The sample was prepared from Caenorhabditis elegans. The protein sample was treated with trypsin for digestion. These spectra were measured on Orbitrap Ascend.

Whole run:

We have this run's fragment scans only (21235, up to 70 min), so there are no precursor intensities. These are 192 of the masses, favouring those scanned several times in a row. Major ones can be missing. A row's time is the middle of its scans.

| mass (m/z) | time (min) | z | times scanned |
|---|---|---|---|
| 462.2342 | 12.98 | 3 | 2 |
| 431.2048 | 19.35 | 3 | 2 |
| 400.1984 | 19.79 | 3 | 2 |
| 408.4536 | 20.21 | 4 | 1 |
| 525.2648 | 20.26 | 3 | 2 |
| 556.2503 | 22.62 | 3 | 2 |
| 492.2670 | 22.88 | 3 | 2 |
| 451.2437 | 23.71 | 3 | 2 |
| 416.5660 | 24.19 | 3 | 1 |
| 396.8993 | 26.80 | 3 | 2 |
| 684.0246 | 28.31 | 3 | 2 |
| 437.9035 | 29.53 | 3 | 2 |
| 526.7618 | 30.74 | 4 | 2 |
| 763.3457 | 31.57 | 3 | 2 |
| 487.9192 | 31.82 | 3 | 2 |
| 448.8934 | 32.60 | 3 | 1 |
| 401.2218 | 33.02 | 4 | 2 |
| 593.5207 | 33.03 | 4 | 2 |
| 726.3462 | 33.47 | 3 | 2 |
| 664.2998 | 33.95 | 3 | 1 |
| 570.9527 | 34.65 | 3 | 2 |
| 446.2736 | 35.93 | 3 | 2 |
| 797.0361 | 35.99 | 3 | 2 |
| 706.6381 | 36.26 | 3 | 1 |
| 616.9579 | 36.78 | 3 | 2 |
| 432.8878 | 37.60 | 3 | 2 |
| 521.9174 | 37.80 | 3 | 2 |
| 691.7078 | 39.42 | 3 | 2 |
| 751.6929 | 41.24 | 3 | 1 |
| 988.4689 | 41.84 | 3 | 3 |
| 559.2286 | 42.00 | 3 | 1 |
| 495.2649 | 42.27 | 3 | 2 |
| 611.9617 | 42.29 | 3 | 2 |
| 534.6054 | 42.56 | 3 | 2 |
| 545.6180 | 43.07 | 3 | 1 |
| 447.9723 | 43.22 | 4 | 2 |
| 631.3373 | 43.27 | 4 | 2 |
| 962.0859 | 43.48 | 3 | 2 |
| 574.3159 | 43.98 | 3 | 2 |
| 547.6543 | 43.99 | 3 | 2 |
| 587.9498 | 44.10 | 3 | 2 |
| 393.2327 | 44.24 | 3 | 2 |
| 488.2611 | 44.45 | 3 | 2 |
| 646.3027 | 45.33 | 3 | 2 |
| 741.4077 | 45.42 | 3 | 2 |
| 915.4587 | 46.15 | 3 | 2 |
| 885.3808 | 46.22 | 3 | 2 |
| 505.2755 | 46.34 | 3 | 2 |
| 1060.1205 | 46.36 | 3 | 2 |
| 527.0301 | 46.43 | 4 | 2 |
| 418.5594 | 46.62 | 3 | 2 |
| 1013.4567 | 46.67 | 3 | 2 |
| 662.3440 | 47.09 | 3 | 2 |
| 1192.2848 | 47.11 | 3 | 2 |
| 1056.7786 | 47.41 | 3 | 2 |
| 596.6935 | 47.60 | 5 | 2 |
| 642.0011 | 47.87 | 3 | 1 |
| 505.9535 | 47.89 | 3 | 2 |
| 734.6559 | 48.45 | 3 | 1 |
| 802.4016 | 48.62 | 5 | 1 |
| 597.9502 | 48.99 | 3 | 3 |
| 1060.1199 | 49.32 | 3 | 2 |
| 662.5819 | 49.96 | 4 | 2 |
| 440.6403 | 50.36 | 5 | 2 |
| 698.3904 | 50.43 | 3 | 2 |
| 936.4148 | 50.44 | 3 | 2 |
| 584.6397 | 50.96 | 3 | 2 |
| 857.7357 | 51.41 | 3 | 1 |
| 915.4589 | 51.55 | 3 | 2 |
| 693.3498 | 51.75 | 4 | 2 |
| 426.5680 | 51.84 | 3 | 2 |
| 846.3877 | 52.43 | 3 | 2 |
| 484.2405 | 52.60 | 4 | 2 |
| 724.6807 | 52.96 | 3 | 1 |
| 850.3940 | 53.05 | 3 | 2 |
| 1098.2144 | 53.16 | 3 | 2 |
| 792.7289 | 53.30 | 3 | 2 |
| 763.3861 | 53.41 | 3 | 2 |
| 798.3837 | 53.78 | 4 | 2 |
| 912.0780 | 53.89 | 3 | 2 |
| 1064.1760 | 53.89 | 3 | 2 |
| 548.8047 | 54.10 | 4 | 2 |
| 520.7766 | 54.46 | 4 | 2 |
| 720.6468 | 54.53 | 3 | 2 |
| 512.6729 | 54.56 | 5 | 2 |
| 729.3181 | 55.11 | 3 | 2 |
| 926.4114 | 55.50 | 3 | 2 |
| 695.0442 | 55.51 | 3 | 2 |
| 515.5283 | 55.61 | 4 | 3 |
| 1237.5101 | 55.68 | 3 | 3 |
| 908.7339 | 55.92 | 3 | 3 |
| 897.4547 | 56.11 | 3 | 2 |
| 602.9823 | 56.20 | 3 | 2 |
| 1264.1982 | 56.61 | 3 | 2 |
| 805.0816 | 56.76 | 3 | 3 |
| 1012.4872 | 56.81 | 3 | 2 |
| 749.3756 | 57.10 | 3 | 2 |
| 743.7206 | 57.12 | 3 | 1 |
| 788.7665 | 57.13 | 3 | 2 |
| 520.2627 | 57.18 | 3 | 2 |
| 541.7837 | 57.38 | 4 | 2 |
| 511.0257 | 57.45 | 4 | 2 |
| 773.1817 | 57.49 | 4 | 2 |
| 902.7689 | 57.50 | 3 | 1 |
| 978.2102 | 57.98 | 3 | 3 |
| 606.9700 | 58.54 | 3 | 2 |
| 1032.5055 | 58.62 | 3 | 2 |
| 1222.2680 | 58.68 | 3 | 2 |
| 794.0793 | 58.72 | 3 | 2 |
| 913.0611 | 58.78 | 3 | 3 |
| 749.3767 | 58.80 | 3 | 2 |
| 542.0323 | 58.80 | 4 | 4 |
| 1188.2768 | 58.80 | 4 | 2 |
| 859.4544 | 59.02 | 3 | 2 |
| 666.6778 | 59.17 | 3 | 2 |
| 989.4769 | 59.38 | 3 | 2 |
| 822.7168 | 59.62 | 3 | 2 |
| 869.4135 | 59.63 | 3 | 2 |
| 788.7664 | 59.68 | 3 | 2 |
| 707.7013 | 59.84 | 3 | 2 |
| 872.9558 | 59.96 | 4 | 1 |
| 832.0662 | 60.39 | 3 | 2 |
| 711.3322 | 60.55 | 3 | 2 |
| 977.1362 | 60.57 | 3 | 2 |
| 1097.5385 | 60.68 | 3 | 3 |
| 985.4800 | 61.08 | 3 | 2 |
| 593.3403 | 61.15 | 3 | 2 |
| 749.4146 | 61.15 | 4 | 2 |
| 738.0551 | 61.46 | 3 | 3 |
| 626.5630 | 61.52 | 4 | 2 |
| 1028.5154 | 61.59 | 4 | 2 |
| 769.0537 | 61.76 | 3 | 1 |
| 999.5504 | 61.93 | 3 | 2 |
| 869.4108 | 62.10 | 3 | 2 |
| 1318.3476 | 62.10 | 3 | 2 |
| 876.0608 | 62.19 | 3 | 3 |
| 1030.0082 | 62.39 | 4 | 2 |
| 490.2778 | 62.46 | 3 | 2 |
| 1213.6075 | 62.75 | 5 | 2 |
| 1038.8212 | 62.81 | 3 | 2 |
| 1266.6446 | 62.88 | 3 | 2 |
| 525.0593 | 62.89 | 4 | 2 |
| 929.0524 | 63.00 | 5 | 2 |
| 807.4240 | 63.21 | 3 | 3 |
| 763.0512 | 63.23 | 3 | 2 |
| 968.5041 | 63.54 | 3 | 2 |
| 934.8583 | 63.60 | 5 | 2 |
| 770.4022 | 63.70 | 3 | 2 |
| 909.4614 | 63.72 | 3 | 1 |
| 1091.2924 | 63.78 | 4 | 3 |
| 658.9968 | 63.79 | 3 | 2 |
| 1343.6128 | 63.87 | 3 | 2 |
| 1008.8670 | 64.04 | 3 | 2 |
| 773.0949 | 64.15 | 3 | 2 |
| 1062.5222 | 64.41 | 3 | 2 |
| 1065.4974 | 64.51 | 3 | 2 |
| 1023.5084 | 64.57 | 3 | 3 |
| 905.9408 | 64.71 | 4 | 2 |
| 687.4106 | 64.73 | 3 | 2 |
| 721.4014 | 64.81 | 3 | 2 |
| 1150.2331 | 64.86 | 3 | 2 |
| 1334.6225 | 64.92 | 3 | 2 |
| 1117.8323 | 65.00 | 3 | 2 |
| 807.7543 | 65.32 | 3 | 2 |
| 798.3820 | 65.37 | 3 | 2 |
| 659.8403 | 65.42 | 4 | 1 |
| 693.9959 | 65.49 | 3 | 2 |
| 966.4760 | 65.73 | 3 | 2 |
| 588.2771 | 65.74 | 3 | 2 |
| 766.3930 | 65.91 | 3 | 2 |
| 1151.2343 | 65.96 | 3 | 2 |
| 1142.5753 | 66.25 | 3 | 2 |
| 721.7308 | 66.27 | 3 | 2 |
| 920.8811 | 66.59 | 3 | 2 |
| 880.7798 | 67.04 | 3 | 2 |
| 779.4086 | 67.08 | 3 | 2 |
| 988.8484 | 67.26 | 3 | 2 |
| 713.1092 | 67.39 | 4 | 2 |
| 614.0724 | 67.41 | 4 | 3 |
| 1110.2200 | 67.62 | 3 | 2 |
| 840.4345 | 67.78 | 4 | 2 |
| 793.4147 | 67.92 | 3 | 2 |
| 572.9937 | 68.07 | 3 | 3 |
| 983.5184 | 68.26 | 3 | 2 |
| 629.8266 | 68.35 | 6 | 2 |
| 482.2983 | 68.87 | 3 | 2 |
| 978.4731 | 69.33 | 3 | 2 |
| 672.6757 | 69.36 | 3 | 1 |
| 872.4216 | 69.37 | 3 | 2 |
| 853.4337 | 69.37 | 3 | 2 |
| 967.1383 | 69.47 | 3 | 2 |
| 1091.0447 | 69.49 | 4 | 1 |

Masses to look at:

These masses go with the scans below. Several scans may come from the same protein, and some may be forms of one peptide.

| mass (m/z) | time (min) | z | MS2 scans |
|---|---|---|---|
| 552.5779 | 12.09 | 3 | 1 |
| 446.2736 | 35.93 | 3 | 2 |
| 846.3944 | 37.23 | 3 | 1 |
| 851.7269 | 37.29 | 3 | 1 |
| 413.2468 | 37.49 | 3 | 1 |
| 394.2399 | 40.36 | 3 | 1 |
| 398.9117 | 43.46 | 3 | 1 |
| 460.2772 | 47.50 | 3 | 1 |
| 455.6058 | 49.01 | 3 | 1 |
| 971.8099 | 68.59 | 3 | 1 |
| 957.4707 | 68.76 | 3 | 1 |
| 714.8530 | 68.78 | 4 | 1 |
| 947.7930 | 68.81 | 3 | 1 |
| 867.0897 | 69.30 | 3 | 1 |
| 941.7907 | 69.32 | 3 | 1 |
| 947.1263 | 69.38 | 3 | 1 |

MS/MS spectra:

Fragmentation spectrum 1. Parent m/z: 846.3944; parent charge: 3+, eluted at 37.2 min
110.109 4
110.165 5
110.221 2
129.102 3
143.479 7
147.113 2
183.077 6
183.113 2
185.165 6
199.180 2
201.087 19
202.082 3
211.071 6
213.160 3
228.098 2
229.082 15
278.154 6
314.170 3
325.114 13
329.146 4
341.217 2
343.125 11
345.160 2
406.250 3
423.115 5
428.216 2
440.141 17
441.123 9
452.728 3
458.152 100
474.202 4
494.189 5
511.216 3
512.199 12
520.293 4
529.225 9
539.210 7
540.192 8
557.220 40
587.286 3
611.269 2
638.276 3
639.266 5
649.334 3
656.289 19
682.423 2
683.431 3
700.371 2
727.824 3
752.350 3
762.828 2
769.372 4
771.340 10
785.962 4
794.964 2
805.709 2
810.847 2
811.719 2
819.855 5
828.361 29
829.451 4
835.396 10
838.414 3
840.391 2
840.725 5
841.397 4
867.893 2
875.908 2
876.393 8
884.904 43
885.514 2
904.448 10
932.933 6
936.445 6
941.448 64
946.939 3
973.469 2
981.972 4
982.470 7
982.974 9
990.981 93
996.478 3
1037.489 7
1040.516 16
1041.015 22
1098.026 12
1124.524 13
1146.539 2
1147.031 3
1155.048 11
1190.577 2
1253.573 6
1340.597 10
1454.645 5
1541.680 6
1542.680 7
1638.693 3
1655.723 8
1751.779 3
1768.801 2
Possible sequences:
#1 [Delta:H(2)C(2)]-DSNDVVILNSNSESTTGEENKMK - 40%
Protein: Condensin complex subunit capg-1 (capg-1, G5EFJ4), if the peptide is right
Matched peaks:
  129.102 y1-H2O
  147.113 y1
  185.165 internal VI-CO
  201.087 a2
  202.082 internal SN
  211.071 b2-H2O
  213.160 internal VI
  229.082 b2
  278.154 y2
  314.170 internal DVV
  325.114 b3-H2O
  329.146 internal NDV
  341.217 internal ILN
  343.125 b3
  406.250 y3
  428.216 internal NDVV
  440.141 b4-H2O
  441.123 b4-NH3
  458.152 b4
  520.293 y4
  529.225 a5
  539.210 b5-H2O
  540.192 b5-NH3
  557.220 b5
  638.276 b6-H2O
  639.266 b6-NH3
  649.334 y5
  656.289 b6
  727.824 y13^2
  752.350 b7-NH3
  762.828 y14-NH3^2
  769.372 b7
  771.340 y14^2
  819.855 y15-NH3^2
  828.361 y15^2
  835.396 y7
  840.391 prec-H2O^3
  840.725 prec-NH3^3
  876.393 y16-NH3^2
  884.904 y16^2
  932.933 y17-NH3^2
  936.445 y8
  941.448 y17^2
  981.972 y18-H2O^2
  982.470 y18-NH3^2
  982.974 y18-NH3^2 iso1
  990.981 y18^2
  1037.489 y9
  1040.516 y19^2
  1041.015 y19^2 iso1
  1098.026 y20^2
  1124.524 y10
  1146.539 y21-NH3^2
  1155.048 y21^2
  1253.573 y11
  1340.597 y12
  1454.645 y13
  1541.680 y14
  1542.680 y14 iso1
  1638.693 y15-NH3
  1655.723 y15
  1751.779 y16-NH3
  1768.801 y16

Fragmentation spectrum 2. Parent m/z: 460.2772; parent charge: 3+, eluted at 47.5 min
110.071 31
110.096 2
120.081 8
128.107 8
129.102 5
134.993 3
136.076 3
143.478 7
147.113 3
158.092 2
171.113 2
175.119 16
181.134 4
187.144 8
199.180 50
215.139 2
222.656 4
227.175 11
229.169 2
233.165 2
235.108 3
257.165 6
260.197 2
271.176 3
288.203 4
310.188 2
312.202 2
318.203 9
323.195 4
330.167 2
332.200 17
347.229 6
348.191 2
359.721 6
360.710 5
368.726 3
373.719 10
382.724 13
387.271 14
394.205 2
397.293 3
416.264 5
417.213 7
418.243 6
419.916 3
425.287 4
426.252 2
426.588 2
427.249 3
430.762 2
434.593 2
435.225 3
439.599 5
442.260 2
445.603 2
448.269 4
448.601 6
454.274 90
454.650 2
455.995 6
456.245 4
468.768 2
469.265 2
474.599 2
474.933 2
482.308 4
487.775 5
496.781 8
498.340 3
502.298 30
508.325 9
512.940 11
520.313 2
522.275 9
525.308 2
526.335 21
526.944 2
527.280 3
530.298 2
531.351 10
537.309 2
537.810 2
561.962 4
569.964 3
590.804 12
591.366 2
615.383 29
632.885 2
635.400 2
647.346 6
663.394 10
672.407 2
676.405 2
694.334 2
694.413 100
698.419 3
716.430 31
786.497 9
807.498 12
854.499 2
Possible sequences:
#1 [Acetyl]-RLITHTLDVIR - 70%
Protein: Condensin complex subunit capg-1 (capg-1, G5EFJ4), if the peptide is right
Matched peaks:
  110.071 imm. H
  158.092 y1-NH3
  175.119 y1
  187.144 internal IT-CO
  199.180 internal LI-CO
  215.139 internal IT
  227.175 internal LI
  271.176 y2-NH3
  288.203 y2
  312.202 b2
  323.195 b5-H2O^2
  330.167 internal TLD
  332.200 b5^2
  373.719 b6-H2O^2
  382.724 b6^2
  387.271 y3
  397.293 a3
  418.243 y7-H2O^2
  425.287 b3
  427.249 y7^2
  454.274 prec-H2O^3
  468.768 y8-H2O^2
  469.265 y8-H2O^2 iso1
  487.775 b8-H2O^2
  496.781 b8^2
  498.340 a4
  502.298 y4
  508.325 b4-H2O
  525.308 y9-H2O^2
  526.335 b4
  537.309 b9-H2O^2
  537.810 b9-H2O^2 iso1
  615.383 y5
  635.400 a5
  663.394 b5
  698.419 y6-H2O
  716.430 y6

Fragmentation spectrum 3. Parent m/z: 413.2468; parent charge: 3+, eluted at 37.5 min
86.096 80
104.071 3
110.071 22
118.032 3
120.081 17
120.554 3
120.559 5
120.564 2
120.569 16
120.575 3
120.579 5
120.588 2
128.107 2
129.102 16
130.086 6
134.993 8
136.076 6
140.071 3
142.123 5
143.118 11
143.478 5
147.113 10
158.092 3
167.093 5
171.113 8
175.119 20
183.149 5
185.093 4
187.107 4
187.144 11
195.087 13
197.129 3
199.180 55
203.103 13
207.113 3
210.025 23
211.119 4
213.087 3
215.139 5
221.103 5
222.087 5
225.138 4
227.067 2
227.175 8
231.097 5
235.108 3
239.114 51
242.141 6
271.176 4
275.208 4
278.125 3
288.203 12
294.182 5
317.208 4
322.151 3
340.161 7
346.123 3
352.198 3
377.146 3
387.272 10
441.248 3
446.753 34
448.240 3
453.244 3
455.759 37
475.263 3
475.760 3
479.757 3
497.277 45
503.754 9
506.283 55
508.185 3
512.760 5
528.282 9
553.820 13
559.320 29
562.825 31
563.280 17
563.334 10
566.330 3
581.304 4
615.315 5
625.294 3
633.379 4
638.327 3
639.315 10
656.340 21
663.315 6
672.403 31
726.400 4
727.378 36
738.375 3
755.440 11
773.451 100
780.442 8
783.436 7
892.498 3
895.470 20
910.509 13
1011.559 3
Possible sequences:
#1 LITHTLD[Carbamidomethyl]VIR - 90%
Protein: Condensin complex subunit capg-1 (capg-1, G5EFJ4)
Matched peaks:
  86.096 imm. L/I
  110.071 imm. H
  158.092 y1-NH3
  175.119 y1
  187.144 internal IT-CO
  197.129 internal IT-H2O
  199.180 a2
  211.119 internal TH-CO
  215.139 internal IT
  221.103 internal TH-H2O
  227.175 b2
  239.114 internal TH
  271.176 y2-NH3
  288.203 y2
  322.151 internal THT-H2O
  340.161 internal THT
  352.198 internal ITH
  387.272 y3
  446.753 y7-H2O^2
  453.244 internal ITHT
  455.759 y7^2
  497.277 y8-H2O^2
  506.283 y8^2
  553.820 y9-H2O^2
  559.320 y4
  562.825 y9^2
  566.330 b5
  672.403 y5
  755.440 y6-H2O
  773.451 y6
  892.498 y7-H2O
  910.509 y7
  1011.559 y8

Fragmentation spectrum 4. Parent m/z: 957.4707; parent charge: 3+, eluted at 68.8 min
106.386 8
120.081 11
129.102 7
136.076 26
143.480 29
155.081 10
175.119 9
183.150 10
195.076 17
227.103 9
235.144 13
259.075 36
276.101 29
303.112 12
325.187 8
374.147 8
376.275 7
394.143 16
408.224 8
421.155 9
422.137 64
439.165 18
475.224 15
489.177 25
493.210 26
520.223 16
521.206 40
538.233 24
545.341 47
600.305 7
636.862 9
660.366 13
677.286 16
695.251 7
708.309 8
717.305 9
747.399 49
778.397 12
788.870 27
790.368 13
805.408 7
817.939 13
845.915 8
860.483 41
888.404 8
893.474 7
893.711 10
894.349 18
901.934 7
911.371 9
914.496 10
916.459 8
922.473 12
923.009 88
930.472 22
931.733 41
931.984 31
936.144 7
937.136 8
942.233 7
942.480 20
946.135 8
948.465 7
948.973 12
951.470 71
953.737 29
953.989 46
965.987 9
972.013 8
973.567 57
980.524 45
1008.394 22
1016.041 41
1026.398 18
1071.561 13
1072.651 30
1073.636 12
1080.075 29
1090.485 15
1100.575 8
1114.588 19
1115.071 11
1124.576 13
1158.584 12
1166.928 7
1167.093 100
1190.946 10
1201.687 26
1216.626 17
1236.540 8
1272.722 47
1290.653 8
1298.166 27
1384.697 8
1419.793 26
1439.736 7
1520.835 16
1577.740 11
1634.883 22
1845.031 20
Possible sequences:
#1 QM[Oxidation]YVC[Propionamide]QADPINTFAEVLISDLREK - 90%
Protein: Condensin complex subunit capg-1 (capg-1, G5EFJ4)
Matched peaks:
  120.081 imm. F
  129.102 y1-H2O
  136.076 imm. Y
  259.075 b2-NH3
  276.101 b2
  303.112 internal C[Propionamide]Q
  325.187 internal PIN
  374.147 internal C[Propionamide]QA
  421.155 b3-H2O
  422.137 b3-NH3
  439.165 b3
  489.177 internal C[Propionamide]QAD
  520.223 b4-H2O
  521.206 b4-NH3
  538.233 b4
  545.341 y4
  636.862 y11^2
  660.366 y5
  695.251 b5-NH3
  747.399 y6
  817.939 y14^2
  860.483 y7
  894.349 b7-NH3
  911.371 b7
  914.496 y16-NH3^2
  923.009 y16^2
  936.144 prec-CH4SO^3
  951.470 prec-H2O^3
  972.013 y17-NH3^2
  973.567 y8
  980.524 y17^2
  1008.394 b8-H2O
  1016.041 y18^2
  1026.398 b8
  1071.561 y19-NH3^2
  1080.075 y19^2
  1158.584 y20-NH3^2
  1167.093 y20^2
  1201.687 y10
  1216.626 y21^2
  1236.540 b10
  1272.722 y11
  1298.166 y22^2
  1419.793 y12
  1520.835 y13
  1634.883 y14
  1845.031 y16

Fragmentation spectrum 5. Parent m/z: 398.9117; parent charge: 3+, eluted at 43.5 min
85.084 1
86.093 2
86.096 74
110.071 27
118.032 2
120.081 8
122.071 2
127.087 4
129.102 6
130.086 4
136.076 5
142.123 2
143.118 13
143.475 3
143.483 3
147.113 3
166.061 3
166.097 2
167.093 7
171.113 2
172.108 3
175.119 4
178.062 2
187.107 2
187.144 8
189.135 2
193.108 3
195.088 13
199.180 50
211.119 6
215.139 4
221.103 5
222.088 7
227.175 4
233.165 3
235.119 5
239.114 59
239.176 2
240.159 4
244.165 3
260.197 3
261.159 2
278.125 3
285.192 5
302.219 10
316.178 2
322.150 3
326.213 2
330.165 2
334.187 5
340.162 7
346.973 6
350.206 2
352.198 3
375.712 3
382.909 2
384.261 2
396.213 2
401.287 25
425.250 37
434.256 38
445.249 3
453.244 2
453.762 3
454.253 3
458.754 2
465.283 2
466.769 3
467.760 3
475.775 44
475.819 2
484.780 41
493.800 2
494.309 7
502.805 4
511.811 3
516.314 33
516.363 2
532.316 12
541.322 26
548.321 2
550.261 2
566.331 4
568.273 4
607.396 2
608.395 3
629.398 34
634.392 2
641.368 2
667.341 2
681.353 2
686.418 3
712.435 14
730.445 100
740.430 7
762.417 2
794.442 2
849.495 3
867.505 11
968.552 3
Compared with scan 3, the neutral mass is about 43.01 Da lighter. The peaks in common include scan 3's b2 and b5. Shifted by that mass, divided by the ion's charge: that scan's y4 to 516.314, y5 to 629.398, y6 to 730.445, y7 to 867.505, y7^2 to 434.256.
Possible sequences:
#1 LITHTLDVIR[Methyl] - 90%
Protein: Condensin complex subunit capg-1 (capg-1, G5EFJ4)
Matched peaks:
  86.096 imm. L/I
  110.071 imm. H
  172.108 y1-NH3
  187.144 internal IT-CO
  189.135 y1
  199.180 a2
  211.119 internal TH-CO
  215.139 internal IT
  221.103 internal TH-H2O
  227.175 b2
  239.114 internal TH
  285.192 y2-NH3
  302.219 y2
  322.150 internal THT-H2O
  330.165 internal TLD
  334.187 internal ITH-H2O
  340.162 internal THT
  352.198 internal ITH
  384.261 y3-NH3
  401.287 y3
  425.250 y7-H2O^2
  434.256 y7^2
  453.244 internal ITHT
  465.283 b4
  475.775 y8-H2O^2
  484.780 y8^2
  516.314 y4
  532.316 y9-H2O^2
  541.322 y9^2
  548.321 b5-H2O
  566.331 b5
  629.398 y5
  712.435 y6-H2O
  730.445 y6
  794.442 b7
  849.495 y7-H2O
  867.505 y7
  968.552 y8

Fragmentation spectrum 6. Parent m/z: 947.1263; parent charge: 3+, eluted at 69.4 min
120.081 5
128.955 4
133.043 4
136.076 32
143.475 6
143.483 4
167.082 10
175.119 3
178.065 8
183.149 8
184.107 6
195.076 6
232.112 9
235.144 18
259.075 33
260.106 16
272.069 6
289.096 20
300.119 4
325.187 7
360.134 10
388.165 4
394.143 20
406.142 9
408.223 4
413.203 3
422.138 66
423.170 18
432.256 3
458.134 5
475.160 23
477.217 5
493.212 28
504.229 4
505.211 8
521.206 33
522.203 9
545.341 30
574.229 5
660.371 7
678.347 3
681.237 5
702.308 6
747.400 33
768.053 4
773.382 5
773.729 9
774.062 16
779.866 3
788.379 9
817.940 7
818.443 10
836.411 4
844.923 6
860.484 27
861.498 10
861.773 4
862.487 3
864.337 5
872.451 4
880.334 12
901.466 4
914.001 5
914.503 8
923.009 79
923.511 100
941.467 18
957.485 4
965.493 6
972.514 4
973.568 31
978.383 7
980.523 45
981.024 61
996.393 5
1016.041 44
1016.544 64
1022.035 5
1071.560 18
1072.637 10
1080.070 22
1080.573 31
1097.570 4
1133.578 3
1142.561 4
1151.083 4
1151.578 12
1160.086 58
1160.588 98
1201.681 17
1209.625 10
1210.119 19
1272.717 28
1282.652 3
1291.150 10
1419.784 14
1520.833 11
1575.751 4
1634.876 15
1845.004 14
Relative to scan 4, this peptide measures about 31.03 Da lighter. Shared peaks include scan 4's y13, y14, y14^2, y16, y16^2, y17^2, y18^2 and y19^2. Shifted by that mass: scan 4's b7 to 880.334.
Possible sequences:
#1 [Gln->pyro-Glu]-QM[Oxidation]YVC[Carbamidomethyl]QADPINTFAEVLISDLREK - 99%
Protein: Condensin complex subunit capg-1 (capg-1, G5EFJ4)
Matched peaks:
  120.081 imm. F
  133.043 imm. C(cam)
  136.076 imm. Y
  195.076 b2-CH4SO
  232.112 internal VC[Carbamidomethyl]-CO
  259.075 b2
  260.106 internal VC[Carbamidomethyl]
  289.096 internal C[Carbamidomethyl]Q
  325.187 internal PIN
  360.134 internal C[Carbamidomethyl]QA
  388.165 internal VC[Carbamidomethyl]Q
  394.143 a3
  422.138 b3
  423.170 internal YVC[Carbamidomethyl]
  432.256 y3
  475.160 internal C[Carbamidomethyl]QAD
  493.212 a4
  521.206 b4
  545.341 y4
  660.371 y5
  681.237 b5
  747.400 y6
  817.940 y14^2
  818.443 y14^2 iso1
  860.484 y7
  880.334 b7
  914.001 y16-H2O^2
  914.503 y16-NH3^2
  923.009 y16^2
  923.511 y16^2 iso1
  973.568 y8
  980.523 y17^2
  981.024 y17^2 iso1
  1016.041 y18^2
  1016.544 y18^2 iso1
  1071.560 y19-NH3^2
  1072.637 y9
  1080.070 y19^2
  1080.573 y19^2 iso1
  1151.083 y20-H2O^2
  1151.578 y20-NH3^2
  1160.086 y20^2
  1160.588 y20^2 iso1
  1201.681 y10
  1209.625 y21^2
  1210.119 y21^2 iso1
  1272.717 y11
  1291.150 y22^2
  1419.784 y12
  1520.833 y13
  1634.876 y14
  1845.004 y16

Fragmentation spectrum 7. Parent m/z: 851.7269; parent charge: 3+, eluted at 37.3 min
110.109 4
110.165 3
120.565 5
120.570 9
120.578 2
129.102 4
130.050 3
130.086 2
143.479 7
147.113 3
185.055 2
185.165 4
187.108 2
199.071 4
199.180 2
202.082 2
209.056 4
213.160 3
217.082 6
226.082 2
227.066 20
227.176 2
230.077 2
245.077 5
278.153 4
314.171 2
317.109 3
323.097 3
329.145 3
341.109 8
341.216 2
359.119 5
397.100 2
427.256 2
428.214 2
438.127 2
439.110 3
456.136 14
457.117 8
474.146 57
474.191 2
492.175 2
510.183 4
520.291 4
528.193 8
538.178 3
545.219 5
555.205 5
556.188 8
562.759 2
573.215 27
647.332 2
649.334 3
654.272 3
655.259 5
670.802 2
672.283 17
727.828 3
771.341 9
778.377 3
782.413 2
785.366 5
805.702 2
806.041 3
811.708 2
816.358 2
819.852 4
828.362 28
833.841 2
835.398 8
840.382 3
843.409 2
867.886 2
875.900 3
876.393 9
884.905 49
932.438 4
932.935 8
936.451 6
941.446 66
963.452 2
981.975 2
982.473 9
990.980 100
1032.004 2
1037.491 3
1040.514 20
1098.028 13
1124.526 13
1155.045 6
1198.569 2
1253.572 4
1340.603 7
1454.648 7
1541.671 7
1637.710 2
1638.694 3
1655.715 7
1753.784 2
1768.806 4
Possible sequences:
#1 [Acetyl]-DSNDVVILNSNSESTTGEENKMK - 55%
Protein: Condensin complex subunit capg-1 (capg-1, G5EFJ4), if the peptide is right
Matched peaks:
  129.102 y1-H2O
  130.050 a1
  130.086 y1-NH3
  147.113 y1
  185.165 internal VI-CO
  199.180 internal IL-CO
  202.082 internal SN
  213.160 internal VI
  217.082 a2
  227.066 b2-H2O
  227.176 internal IL
  230.077 internal ND
  245.077 b2
  278.153 y2
  314.171 internal DVV
  317.109 internal SND
  329.145 internal NDV
  341.109 b3-H2O
  341.216 internal ILN
  359.119 b3
  427.256 internal DVVI
  428.214 internal NDVV
  456.136 b4-H2O
  457.117 b4-NH3
  474.146 b4
  520.291 y4
  545.219 a5
  555.205 b5-H2O
  556.188 b5-NH3
  573.215 b5
  649.334 y5
  654.272 b6-H2O
  655.259 b6-NH3
  670.802 y12^2
  672.283 b6
  727.828 y13^2
  771.341 y14^2
  778.377 y6
  785.366 b7
  819.852 y15-NH3^2
  828.362 y15^2
  835.398 y7
  875.900 y16-H2O^2
  876.393 y16-NH3^2
  884.905 y16^2
  932.438 y17-H2O^2
  932.935 y17-NH3^2
  936.451 y8
  941.446 y17^2
  981.975 y18-H2O^2
  982.473 y18-NH3^2
  990.980 y18^2
  1032.004 y19-NH3^2
  1037.491 y9
  1040.514 y19^2
  1098.028 y20^2
  1124.526 y10
  1155.045 y21^2
  1198.569 y22^2
  1253.572 y11
  1340.603 y12
  1454.648 y13
  1541.671 y14
  1637.710 y15-H2O
  1638.694 y15-NH3
  1655.715 y15
  1768.806 y16

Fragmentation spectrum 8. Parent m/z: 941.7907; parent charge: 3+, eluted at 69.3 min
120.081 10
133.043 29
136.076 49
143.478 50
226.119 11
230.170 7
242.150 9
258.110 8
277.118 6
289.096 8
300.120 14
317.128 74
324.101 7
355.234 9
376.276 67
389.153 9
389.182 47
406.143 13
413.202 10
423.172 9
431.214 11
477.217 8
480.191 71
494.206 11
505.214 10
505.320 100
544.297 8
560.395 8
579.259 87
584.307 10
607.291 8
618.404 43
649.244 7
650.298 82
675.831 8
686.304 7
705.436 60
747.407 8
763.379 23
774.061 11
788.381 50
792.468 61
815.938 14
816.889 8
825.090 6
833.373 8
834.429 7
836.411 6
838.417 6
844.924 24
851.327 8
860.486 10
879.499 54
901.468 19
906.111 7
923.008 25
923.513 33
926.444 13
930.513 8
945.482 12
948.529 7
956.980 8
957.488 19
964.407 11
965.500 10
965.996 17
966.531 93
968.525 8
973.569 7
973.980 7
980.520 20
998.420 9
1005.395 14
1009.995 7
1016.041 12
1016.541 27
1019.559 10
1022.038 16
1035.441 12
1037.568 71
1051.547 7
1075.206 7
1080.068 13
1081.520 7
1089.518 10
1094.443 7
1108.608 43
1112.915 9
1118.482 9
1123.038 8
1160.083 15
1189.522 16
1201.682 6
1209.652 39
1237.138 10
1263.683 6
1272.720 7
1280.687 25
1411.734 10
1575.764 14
Compared with scan 6, this peptide measures about 16.01 Da lighter. Recurring here: that scan's y8, y10, y11, y16^2, y17^2, y18^2, y19^2 and y20^2.
Possible sequences:
#1 [Gln->pyro-Glu]-QMYVC[Carbamidomethyl]QADPINTFAEVLISDLREK - 90%
Protein: Condensin complex subunit capg-1 (capg-1, G5EFJ4)
Matched peaks:
  120.081 imm. F
  133.043 imm. C(cam)
  136.076 imm. Y
  406.143 b3
  477.217 a4
  505.214 b4
  747.407 y6
  860.486 y7
  923.008 y16^2
  923.513 y16^2 iso1
  973.569 y8
  980.520 y17^2
  1016.041 y18^2
  1016.541 y18^2 iso1
  1080.068 y19^2
  1160.083 y20^2
  1201.682 y10
  1272.720 y11

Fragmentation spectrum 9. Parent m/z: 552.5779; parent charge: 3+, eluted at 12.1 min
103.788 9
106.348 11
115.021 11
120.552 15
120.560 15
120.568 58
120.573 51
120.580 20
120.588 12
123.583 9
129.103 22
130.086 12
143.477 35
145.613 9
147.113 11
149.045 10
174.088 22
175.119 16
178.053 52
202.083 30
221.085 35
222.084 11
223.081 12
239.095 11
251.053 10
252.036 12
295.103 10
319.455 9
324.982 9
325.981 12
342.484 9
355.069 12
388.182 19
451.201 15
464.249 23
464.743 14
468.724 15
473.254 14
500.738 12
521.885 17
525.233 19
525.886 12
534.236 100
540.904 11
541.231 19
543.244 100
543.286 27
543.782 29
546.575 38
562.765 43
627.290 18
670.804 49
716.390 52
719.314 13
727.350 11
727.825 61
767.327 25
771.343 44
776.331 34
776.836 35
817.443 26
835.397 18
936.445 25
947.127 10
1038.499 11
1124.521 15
Possible sequences:
#1 NSNSESTTGEENKMK - 99%
Protein: Condensin complex subunit capg-1 (capg-1, G5EFJ4)
Matched peaks:
  129.103 y1-H2O
  130.086 y1-NH3
  147.113 y1
  174.088 a2
  202.083 b2
  468.724 y8^2
  546.575 prec-H2O^3
  562.765 y10^2
  627.290 y11^2
  670.804 y12^2
  719.314 y13-NH3^2
  727.825 y13^2
  771.343 y14^2
  835.397 y7
  936.445 y8
  1124.521 y10

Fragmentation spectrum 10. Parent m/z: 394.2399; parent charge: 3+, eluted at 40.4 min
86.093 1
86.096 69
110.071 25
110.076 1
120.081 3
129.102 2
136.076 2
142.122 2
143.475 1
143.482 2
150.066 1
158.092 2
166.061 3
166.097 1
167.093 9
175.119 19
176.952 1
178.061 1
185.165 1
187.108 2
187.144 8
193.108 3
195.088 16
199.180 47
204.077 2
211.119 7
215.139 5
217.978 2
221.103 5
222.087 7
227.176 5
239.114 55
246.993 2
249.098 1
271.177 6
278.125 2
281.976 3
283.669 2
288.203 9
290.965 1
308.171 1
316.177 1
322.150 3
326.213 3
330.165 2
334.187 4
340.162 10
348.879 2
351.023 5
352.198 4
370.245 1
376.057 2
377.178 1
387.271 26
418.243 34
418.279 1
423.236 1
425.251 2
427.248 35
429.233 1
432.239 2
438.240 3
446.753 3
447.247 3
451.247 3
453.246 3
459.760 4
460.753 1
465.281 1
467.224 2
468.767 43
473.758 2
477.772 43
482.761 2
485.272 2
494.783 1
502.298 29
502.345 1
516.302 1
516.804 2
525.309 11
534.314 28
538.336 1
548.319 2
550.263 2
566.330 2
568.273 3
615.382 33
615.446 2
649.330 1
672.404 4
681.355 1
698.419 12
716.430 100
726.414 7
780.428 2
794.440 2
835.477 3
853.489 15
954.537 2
Against scan 3, the neutral mass is about 57.02 Da lighter. The peaks in common include scan 3's b2, b5, y1, y2 and y3. Shifted by that mass, divided by the ion's charge: scan 3's y4 to 502.298, y5 to 615.382, y6 to 716.430, y7 to 853.489, y7^2 to 427.248.
Possible sequences:
#1 LITHTLDVIR - 99%
Protein: Condensin complex subunit capg-1 (capg-1, G5EFJ4)
Matched peaks:
  86.096 imm. L/I
  110.071 imm. H
  158.092 y1-NH3
  175.119 y1
  187.144 internal IT-CO
  199.180 a2
  211.119 internal TH-CO
  215.139 internal IT
  221.103 internal TH-H2O
  227.176 b2
  239.114 internal TH
  271.177 y2-NH3
  283.669 b5^2
  288.203 y2
  322.150 internal THT-H2O
  330.165 internal TLD
  334.187 internal ITH-H2O
  340.162 internal THT
  352.198 internal ITH
  370.245 y3-NH3
  387.271 y3
  418.243 y7-H2O^2
  427.248 y7^2
  429.233 internal TLDV
  453.246 internal ITHT
  465.281 b4
  467.224 internal HTLD
  468.767 y8-H2O^2
  477.772 y8^2
  485.272 y4-NH3
  502.298 y4
  525.309 y9-H2O^2
  534.314 y9^2
  538.336 a5
  548.319 b5-H2O
  566.330 b5
  615.382 y5
  698.419 y6-H2O
  716.430 y6
  794.440 b7
  835.477 y7-H2O
  853.489 y7
  954.537 y8

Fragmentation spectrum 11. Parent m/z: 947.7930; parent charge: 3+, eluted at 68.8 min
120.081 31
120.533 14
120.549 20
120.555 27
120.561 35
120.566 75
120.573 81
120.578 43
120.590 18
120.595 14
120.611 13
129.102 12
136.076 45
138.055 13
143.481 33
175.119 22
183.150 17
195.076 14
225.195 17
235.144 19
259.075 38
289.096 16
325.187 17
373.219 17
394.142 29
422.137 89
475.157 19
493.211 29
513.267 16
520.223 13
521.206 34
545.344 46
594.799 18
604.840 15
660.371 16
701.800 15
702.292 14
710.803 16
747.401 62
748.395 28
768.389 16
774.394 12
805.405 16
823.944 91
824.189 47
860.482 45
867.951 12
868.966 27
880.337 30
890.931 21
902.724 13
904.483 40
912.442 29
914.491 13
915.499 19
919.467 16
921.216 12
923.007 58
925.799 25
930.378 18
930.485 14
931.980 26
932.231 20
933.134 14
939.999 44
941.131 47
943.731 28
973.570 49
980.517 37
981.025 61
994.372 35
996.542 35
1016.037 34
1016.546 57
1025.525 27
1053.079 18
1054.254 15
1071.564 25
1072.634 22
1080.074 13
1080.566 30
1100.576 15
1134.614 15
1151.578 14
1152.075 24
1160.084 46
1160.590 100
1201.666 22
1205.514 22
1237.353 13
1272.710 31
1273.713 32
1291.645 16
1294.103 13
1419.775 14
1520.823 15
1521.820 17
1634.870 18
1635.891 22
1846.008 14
Possible sequences:
#1 QMYVC[Carbamidomethyl]Q[Deamidated]ADPINTFAEVLISDLREK - 50%
#2 Q[Deamidated]MYVC[Carbamidomethyl]QADPINTFAEVLISDLREK - 25%
Protein: Condensin complex subunit capg-1 (capg-1, G5EFJ4), if the peptide is right
Matched peaks, assuming the first:
  120.081 imm. F
  129.102 y1-H2O
  136.076 imm. Y
  325.187 internal PIN
  545.344 y4
  660.371 y5
  747.401 y6
  860.482 y7
  914.491 y16-NH3^2
  923.007 y16^2
  973.570 y8
  980.517 y17^2
  981.025 y17^2 iso1
  1016.037 y18^2
  1016.546 y18^2 iso1
  1071.564 y19-H2O^2
  1072.634 y9
  1080.566 y19^2
  1151.578 y20-H2O^2
  1152.075 y20-NH3^2
  1160.590 y20^2
  1201.666 y10
  1272.710 y11
  1273.713 y11 iso1
  1291.645 y22^2
  1419.775 y12
  1520.823 y13
  1521.820 y13 iso1
  1634.870 y14

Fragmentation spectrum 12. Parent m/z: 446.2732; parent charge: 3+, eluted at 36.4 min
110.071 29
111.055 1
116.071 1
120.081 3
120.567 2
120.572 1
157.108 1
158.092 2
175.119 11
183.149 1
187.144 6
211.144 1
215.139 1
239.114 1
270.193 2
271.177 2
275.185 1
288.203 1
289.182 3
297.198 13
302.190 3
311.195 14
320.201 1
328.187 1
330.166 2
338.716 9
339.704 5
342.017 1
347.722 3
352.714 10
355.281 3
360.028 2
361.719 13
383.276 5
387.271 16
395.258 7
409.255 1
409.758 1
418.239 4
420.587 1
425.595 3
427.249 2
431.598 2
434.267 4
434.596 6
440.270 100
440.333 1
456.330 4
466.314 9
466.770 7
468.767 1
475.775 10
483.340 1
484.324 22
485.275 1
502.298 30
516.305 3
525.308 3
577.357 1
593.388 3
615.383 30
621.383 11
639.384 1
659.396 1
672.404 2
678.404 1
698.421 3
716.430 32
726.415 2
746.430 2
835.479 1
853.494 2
Against scan 3, this peptide measures about 99.08 Da heavier. The peaks in common include that scan's y1, y2 and y3.
Possible sequences:
#1 RLITHTLDVIR - 99%
Protein: Condensin complex subunit capg-1 (capg-1, G5EFJ4)
Matched peaks:
  110.071 imm. H
  157.108 y1-H2O
  158.092 y1-NH3
  175.119 y1
  187.144 internal IT-CO
  215.139 internal IT
  239.114 internal TH
  270.193 b2
  271.177 y2-NH3
  288.203 y2
  302.190 b5-H2O^2
  311.195 b5^2
  328.187 internal LDV
  330.166 internal TLD
  352.714 b6-H2O^2
  355.281 a3
  361.719 b6^2
  383.276 b3
  387.271 y3
  409.255 b7-H2O^2
  409.758 b7-H2O^2 iso1
  418.239 y7-H2O^2
  427.249 y7^2
  440.270 prec-H2O^3
  456.330 a4
  466.314 b4-H2O
  466.770 b8-H2O^2
  468.767 y8-H2O^2
  475.775 b8^2
  484.324 b4
  485.275 y4-NH3
  502.298 y4
  516.305 b9-H2O^2
  525.308 b9^2
  593.388 a5
  615.383 y5
  621.383 b5
  698.421 y6-H2O
  716.430 y6
  835.479 y7-H2O
  853.494 y7

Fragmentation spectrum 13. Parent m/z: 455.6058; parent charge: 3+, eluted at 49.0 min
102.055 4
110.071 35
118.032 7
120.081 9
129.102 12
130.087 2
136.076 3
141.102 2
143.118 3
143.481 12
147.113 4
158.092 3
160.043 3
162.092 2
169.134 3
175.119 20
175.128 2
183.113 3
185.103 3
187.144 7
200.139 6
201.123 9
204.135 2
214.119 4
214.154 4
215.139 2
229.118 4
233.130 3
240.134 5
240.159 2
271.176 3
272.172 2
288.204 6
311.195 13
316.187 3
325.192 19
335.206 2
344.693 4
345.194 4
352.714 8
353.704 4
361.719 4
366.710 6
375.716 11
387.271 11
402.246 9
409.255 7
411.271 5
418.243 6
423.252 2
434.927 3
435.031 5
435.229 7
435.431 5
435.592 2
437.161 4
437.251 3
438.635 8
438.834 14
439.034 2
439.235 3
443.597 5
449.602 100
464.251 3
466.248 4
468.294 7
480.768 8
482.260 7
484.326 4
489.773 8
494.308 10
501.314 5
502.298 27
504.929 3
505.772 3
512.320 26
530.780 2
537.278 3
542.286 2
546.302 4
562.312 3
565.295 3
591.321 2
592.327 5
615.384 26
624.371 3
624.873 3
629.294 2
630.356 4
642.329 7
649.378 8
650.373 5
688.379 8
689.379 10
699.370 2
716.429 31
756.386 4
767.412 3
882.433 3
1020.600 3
Against scan 12, this peptide measures about 28.00 Da heavier. The peaks in common include scan 12's y1, y2, y3, y4, y5 and y6. Shifted by that mass, divided by the ion's charge: that scan's b3 to 411.271, b4 to 512.320, b5 to 649.378, b5^2 to 325.192, b6^2 to 375.716.
Possible sequences:
#1 [Formyl]-RLITHTLDVIR - 80%
Protein: Condensin complex subunit capg-1 (capg-1, G5EFJ4), if the peptide is right
Matched peaks:
  110.071 imm. H
  158.092 y1-NH3
  175.119 y1
  185.103 b1
  187.144 internal IT-CO
  201.123 internal LD-CO
  215.139 internal IT
  229.118 internal LD
  271.176 y2-NH3
  288.204 y2
  316.187 b5-H2O^2
  325.192 b5^2
  366.710 b6-H2O^2
  375.716 b6^2
  387.271 y3
  411.271 b3
  418.243 y7-H2O^2
  423.252 b7-H2O^2
  449.602 prec-H2O^3
  480.768 b8-H2O^2
  484.326 a4
  489.773 b8^2
  494.308 b4-H2O
  502.298 y4
  512.320 b4
  615.384 y5
  649.378 b5
  716.429 y6

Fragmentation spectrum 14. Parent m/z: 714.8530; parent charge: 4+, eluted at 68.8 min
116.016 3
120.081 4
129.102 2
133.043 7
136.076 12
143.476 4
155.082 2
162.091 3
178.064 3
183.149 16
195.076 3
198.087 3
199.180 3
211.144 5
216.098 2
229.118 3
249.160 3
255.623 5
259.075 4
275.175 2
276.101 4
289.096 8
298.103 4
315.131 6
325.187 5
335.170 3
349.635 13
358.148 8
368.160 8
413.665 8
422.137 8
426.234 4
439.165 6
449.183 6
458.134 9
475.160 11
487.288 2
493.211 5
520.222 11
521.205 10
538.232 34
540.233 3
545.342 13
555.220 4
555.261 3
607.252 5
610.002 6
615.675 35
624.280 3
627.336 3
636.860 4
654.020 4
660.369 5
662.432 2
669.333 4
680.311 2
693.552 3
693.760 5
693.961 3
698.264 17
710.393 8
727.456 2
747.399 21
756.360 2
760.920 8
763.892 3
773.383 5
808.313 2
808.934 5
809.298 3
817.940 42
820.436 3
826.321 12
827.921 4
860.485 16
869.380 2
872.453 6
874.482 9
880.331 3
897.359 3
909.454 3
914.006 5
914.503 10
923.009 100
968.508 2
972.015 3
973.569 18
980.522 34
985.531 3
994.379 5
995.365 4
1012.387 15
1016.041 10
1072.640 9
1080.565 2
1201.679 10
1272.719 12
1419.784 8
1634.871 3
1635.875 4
Relative to scan 4, the neutral mass is about 14.01 Da lighter. Shared peaks include scan 4's y11, y11^2, y12, y14, y14^2, y16^2, y17^2 and y18^2. Moved by the same mass: that scan's b7 to 897.359, b8 to 1012.387.
Possible sequences:
#1 QM[Oxidation]YVC[Carbamidomethyl]QADPINTFAEVLISDLREK - 99%
Protein: Condensin complex subunit capg-1 (capg-1, G5EFJ4)
Matched peaks:
  120.081 imm. F
  129.102 y1-H2O
  133.043 imm. C(cam)
  136.076 imm. Y
  183.149 internal PI-CO
  198.087 internal NT-H2O
  211.144 internal PI
  216.098 internal NT
  229.118 internal EV
  259.075 b2-NH3
  276.101 b2
  289.096 internal C[Carbamidomethyl]Q
  315.131 internal QAD
  325.187 internal PIN
  422.137 b3-NH3
  426.234 internal PINT
  439.165 b3
  475.160 internal C[Carbamidomethyl]QAD
  487.288 y8^2
  520.222 b4-H2O
  521.205 b4-NH3
  538.232 b4
  545.342 y4
  615.675 y16^3
  636.860 y11^2
  654.020 y17^3
  660.369 y5
  698.264 b5
  710.393 y12^2
  747.399 y6
  760.920 y13^2
  808.313 b6-H2O
  808.934 y14-H2O^2
  809.298 b6-NH3
  817.940 y14^2
  826.321 b6
  860.485 y7
  874.482 y15^2
  880.331 b7-NH3
  897.359 b7
  914.006 y16-H2O^2
  914.503 y16-NH3^2
  923.009 y16^2
  972.015 y17-NH3^2
  973.569 y8
  980.522 y17^2
  994.379 b8-H2O
  995.365 b8-NH3
  1012.387 b8
  1016.041 y18^2
  1072.640 y9
  1201.679 y10
  1272.719 y11
  1419.784 y12
  1634.871 y14
  1635.875 y14 iso1

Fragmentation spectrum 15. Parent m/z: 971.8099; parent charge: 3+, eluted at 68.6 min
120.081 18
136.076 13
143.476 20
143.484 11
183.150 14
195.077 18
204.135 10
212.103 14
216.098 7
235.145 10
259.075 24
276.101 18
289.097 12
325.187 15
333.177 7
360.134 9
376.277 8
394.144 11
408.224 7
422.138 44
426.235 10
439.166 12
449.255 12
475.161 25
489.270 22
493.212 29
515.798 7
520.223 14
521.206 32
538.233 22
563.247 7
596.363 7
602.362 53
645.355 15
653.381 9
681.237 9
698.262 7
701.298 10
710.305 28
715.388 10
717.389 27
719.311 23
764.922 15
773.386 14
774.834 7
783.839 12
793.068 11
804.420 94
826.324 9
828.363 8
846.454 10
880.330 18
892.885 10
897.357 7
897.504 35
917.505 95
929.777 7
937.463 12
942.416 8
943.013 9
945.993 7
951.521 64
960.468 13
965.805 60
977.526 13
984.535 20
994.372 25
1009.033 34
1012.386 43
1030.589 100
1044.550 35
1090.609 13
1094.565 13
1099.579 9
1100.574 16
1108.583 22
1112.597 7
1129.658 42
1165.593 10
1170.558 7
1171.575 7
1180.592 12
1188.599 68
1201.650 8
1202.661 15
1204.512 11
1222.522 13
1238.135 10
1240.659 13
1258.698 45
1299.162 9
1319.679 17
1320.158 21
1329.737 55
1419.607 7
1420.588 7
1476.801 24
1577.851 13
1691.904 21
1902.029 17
Against scan 14, the neutral mass is about 57.02 Da heavier. Shared peaks include scan 14's b2, b3, b4, b5, b6, b7 and b8. Moved by the same mass: that scan's y4 to 602.362, y5 to 717.389, y6 to 804.420, y7 to 917.505, y8 to 1030.589.
Possible sequences:
#1 QM[Oxidation]YVC[Carbamidomethyl]QADPINTFAEVLISDLREK[Carbamidomethyl] - 50%
#2 QM[Oxidation]YVC[Carbamidomethyl]QADPINTFAEVLISDLRE[Carbamidomethyl]K - 20%
Protein: Condensin complex subunit capg-1 (capg-1, G5EFJ4), if the peptide is right
Matched peaks, assuming the first:
  120.081 imm. F
  136.076 imm. Y
  204.135 y1
  212.103 b2-CH4SO
  216.098 internal NT
  259.075 b2-NH3
  276.101 b2
  289.097 internal C[Carbamidomethyl]Q
  325.187 internal PIN
  333.177 y2
  360.134 internal C[Carbamidomethyl]QA
  422.138 b3-NH3
  426.235 internal PINT
  439.166 b3
  475.161 internal C[Carbamidomethyl]QAD
  515.798 y8^2
  520.223 b4-H2O
  521.206 b4-NH3
  538.233 b4
  602.362 y4
  681.237 b5-NH3
  698.262 b5
  717.389 y5
  804.420 y6
  826.324 b6
  846.454 y14^2
  880.330 b7-NH3
  897.357 b7
  917.505 y7
  943.013 y16-NH3^2
  951.521 y16^2
  965.805 prec-H2O^3
  994.372 b8-H2O
  1009.033 y17^2
  1012.386 b8
  1030.589 y8
  1044.550 y18^2
  1099.579 y19-H2O^2
  1108.583 y19^2
  1129.658 y9
  1188.599 y20^2
  1204.512 b10-H2O
  1222.522 b10
  1238.135 y21^2
  1258.698 y10
  1329.737 y11
  1419.607 b12-H2O
  1420.588 b12-NH3
  1476.801 y12
  1577.851 y13
  1691.904 y14
  1902.029 y16

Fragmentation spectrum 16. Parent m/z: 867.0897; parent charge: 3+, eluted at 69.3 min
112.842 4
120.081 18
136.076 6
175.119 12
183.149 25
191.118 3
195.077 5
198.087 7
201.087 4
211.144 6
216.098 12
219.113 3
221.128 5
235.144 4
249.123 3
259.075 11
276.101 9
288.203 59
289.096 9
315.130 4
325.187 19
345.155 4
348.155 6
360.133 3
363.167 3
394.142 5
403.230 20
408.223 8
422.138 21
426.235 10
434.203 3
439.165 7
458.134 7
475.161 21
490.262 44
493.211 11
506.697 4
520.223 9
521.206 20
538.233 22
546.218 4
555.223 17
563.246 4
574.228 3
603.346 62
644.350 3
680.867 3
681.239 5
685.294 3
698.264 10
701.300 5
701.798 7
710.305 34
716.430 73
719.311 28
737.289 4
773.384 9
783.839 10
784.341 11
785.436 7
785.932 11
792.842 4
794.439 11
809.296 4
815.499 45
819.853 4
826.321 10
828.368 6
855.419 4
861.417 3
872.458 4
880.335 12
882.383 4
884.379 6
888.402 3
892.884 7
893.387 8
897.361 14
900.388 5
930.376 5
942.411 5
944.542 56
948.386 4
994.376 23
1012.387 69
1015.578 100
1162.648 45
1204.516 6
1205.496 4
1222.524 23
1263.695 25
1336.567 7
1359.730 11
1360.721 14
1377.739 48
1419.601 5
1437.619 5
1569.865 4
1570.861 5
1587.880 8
Relative to scan 14, the neutral mass is about 257.14 Da lighter. Recurring here: that scan's b2, b3, b4, b5, b6, b7 and b8. Shifted by that mass: scan 14's y4 to 288.203 (y2 here), y5 to 403.230 (y3 here), y6 to 490.262 (y4 here), y7 to 603.346 (y5 here), y8 to 716.430 (y6 here).
Possible sequences:
#1 QM[Oxidation]YVC[Carbamidomethyl]QADPINTFAEVLISDLR - 99%
Protein: Condensin complex subunit capg-1 (capg-1, G5EFJ4)
Matched peaks:
  120.081 imm. F
  136.076 imm. Y
  175.119 y1
  183.149 internal PI-CO
  191.118 internal FA-CO
  198.087 internal NT-H2O
  201.087 internal AE
  211.144 internal PI
  216.098 internal NT
  219.113 internal FA
  221.128 internal TF-CO
  249.123 internal TF
  259.075 b2-NH3
  276.101 b2
  288.203 y2
  289.096 internal C[Carbamidomethyl]Q
  315.130 internal QAD
  325.187 internal PIN
  345.155 internal NTF-H2O
  348.155 internal FAE
  360.133 internal C[Carbamidomethyl]QA
  363.167 internal NTF
  403.230 y3
  422.138 b3-NH3
  426.235 internal PINT
  434.203 internal NTFA
  439.165 b3
  475.161 internal C[Carbamidomethyl]QAD
  490.262 y4
  520.223 b4-H2O
  521.206 b4-NH3
  538.233 b4
  603.346 y5
  681.239 b5-NH3
  698.264 b5
  716.430 y6
  785.436 y14-H2O^2
  785.932 y14-NH3^2
  794.439 y14^2
  809.296 b6-NH3
  815.499 y7
  826.321 b6
  861.417 prec-NH3^3
  880.335 b7-NH3
  897.361 b7
  944.542 y8
  948.386 b8-CH4SO
  994.376 b8-H2O
  1012.387 b8
  1015.578 y9
  1162.648 y10
  1204.516 b10-H2O
  1205.496 b10-NH3
  1222.524 b10
  1263.695 y11
  1336.567 b11
  1359.730 y12-H2O
  1360.721 y12-NH3
  1377.739 y12
  1419.601 b12-H2O
  1437.619 b12
  1569.865 y14-H2O
  1570.861 y14-NH3
  1587.880 y14

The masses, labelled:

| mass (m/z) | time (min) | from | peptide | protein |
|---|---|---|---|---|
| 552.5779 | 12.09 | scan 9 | NSNSESTTGEENKMK | capg-1 |
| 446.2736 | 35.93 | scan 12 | RLITHTLDVIR | capg-1 |
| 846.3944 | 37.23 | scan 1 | [Delta:H(2)C(2)]-DSNDVVILNSNSESTTGEENKMK (only a guess) | capg-1, if the peptide is right |
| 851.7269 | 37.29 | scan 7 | [Acetyl]-DSNDVVILNSNSESTTGEENKMK (uncertain) | capg-1, if the peptide is right |
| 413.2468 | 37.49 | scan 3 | LITHTLD[Carbamidomethyl]VIR | capg-1 |
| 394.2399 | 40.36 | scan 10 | LITHTLDVIR | capg-1 |
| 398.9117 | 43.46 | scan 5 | LITHTLDVIR[Methyl] | capg-1 |
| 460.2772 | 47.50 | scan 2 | [Acetyl]-RLITHTLDVIR (uncertain) | capg-1, if the peptide is right |
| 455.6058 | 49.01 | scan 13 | [Formyl]-RLITHTLDVIR (uncertain) | capg-1, if the peptide is right |
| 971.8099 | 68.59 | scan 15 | QM[Oxidation]YVC[Carbamidomethyl]QADPINTFAEVLISDLREK[Carbamidomethyl] (uncertain) | capg-1, if the peptide is right |
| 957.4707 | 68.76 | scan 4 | QM[Oxidation]YVC[Propionamide]QADPINTFAEVLISDLREK | capg-1 |
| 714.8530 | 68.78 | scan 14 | QM[Oxidation]YVC[Carbamidomethyl]QADPINTFAEVLISDLREK | capg-1 |
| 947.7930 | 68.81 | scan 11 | QMYVC[Carbamidomethyl]Q[Deamidated]ADPINTFAEVLISDLREK (only a guess) | capg-1, if the peptide is right |
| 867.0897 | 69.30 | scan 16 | QM[Oxidation]YVC[Carbamidomethyl]QADPINTFAEVLISDLR | capg-1 |
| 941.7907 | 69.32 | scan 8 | [Gln->pyro-Glu]-QMYVC[Carbamidomethyl]QADPINTFAEVLISDLREK | capg-1 |
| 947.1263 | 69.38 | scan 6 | [Gln->pyro-Glu]-QM[Oxidation]YVC[Carbamidomethyl]QADPINTFAEVLISDLREK | capg-1 |

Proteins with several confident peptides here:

- Scans 3, 4, 5, 6, 8, 9, 10, 12, 14 and 16: 5 peptides of Condensin complex subunit capg-1 (capg-1, G5EFJ4). These scans cover residues 390-404 and 433-467 of its 1153 residues. Scans 1, 2, 7, 11, 13 and 15 may belong here too.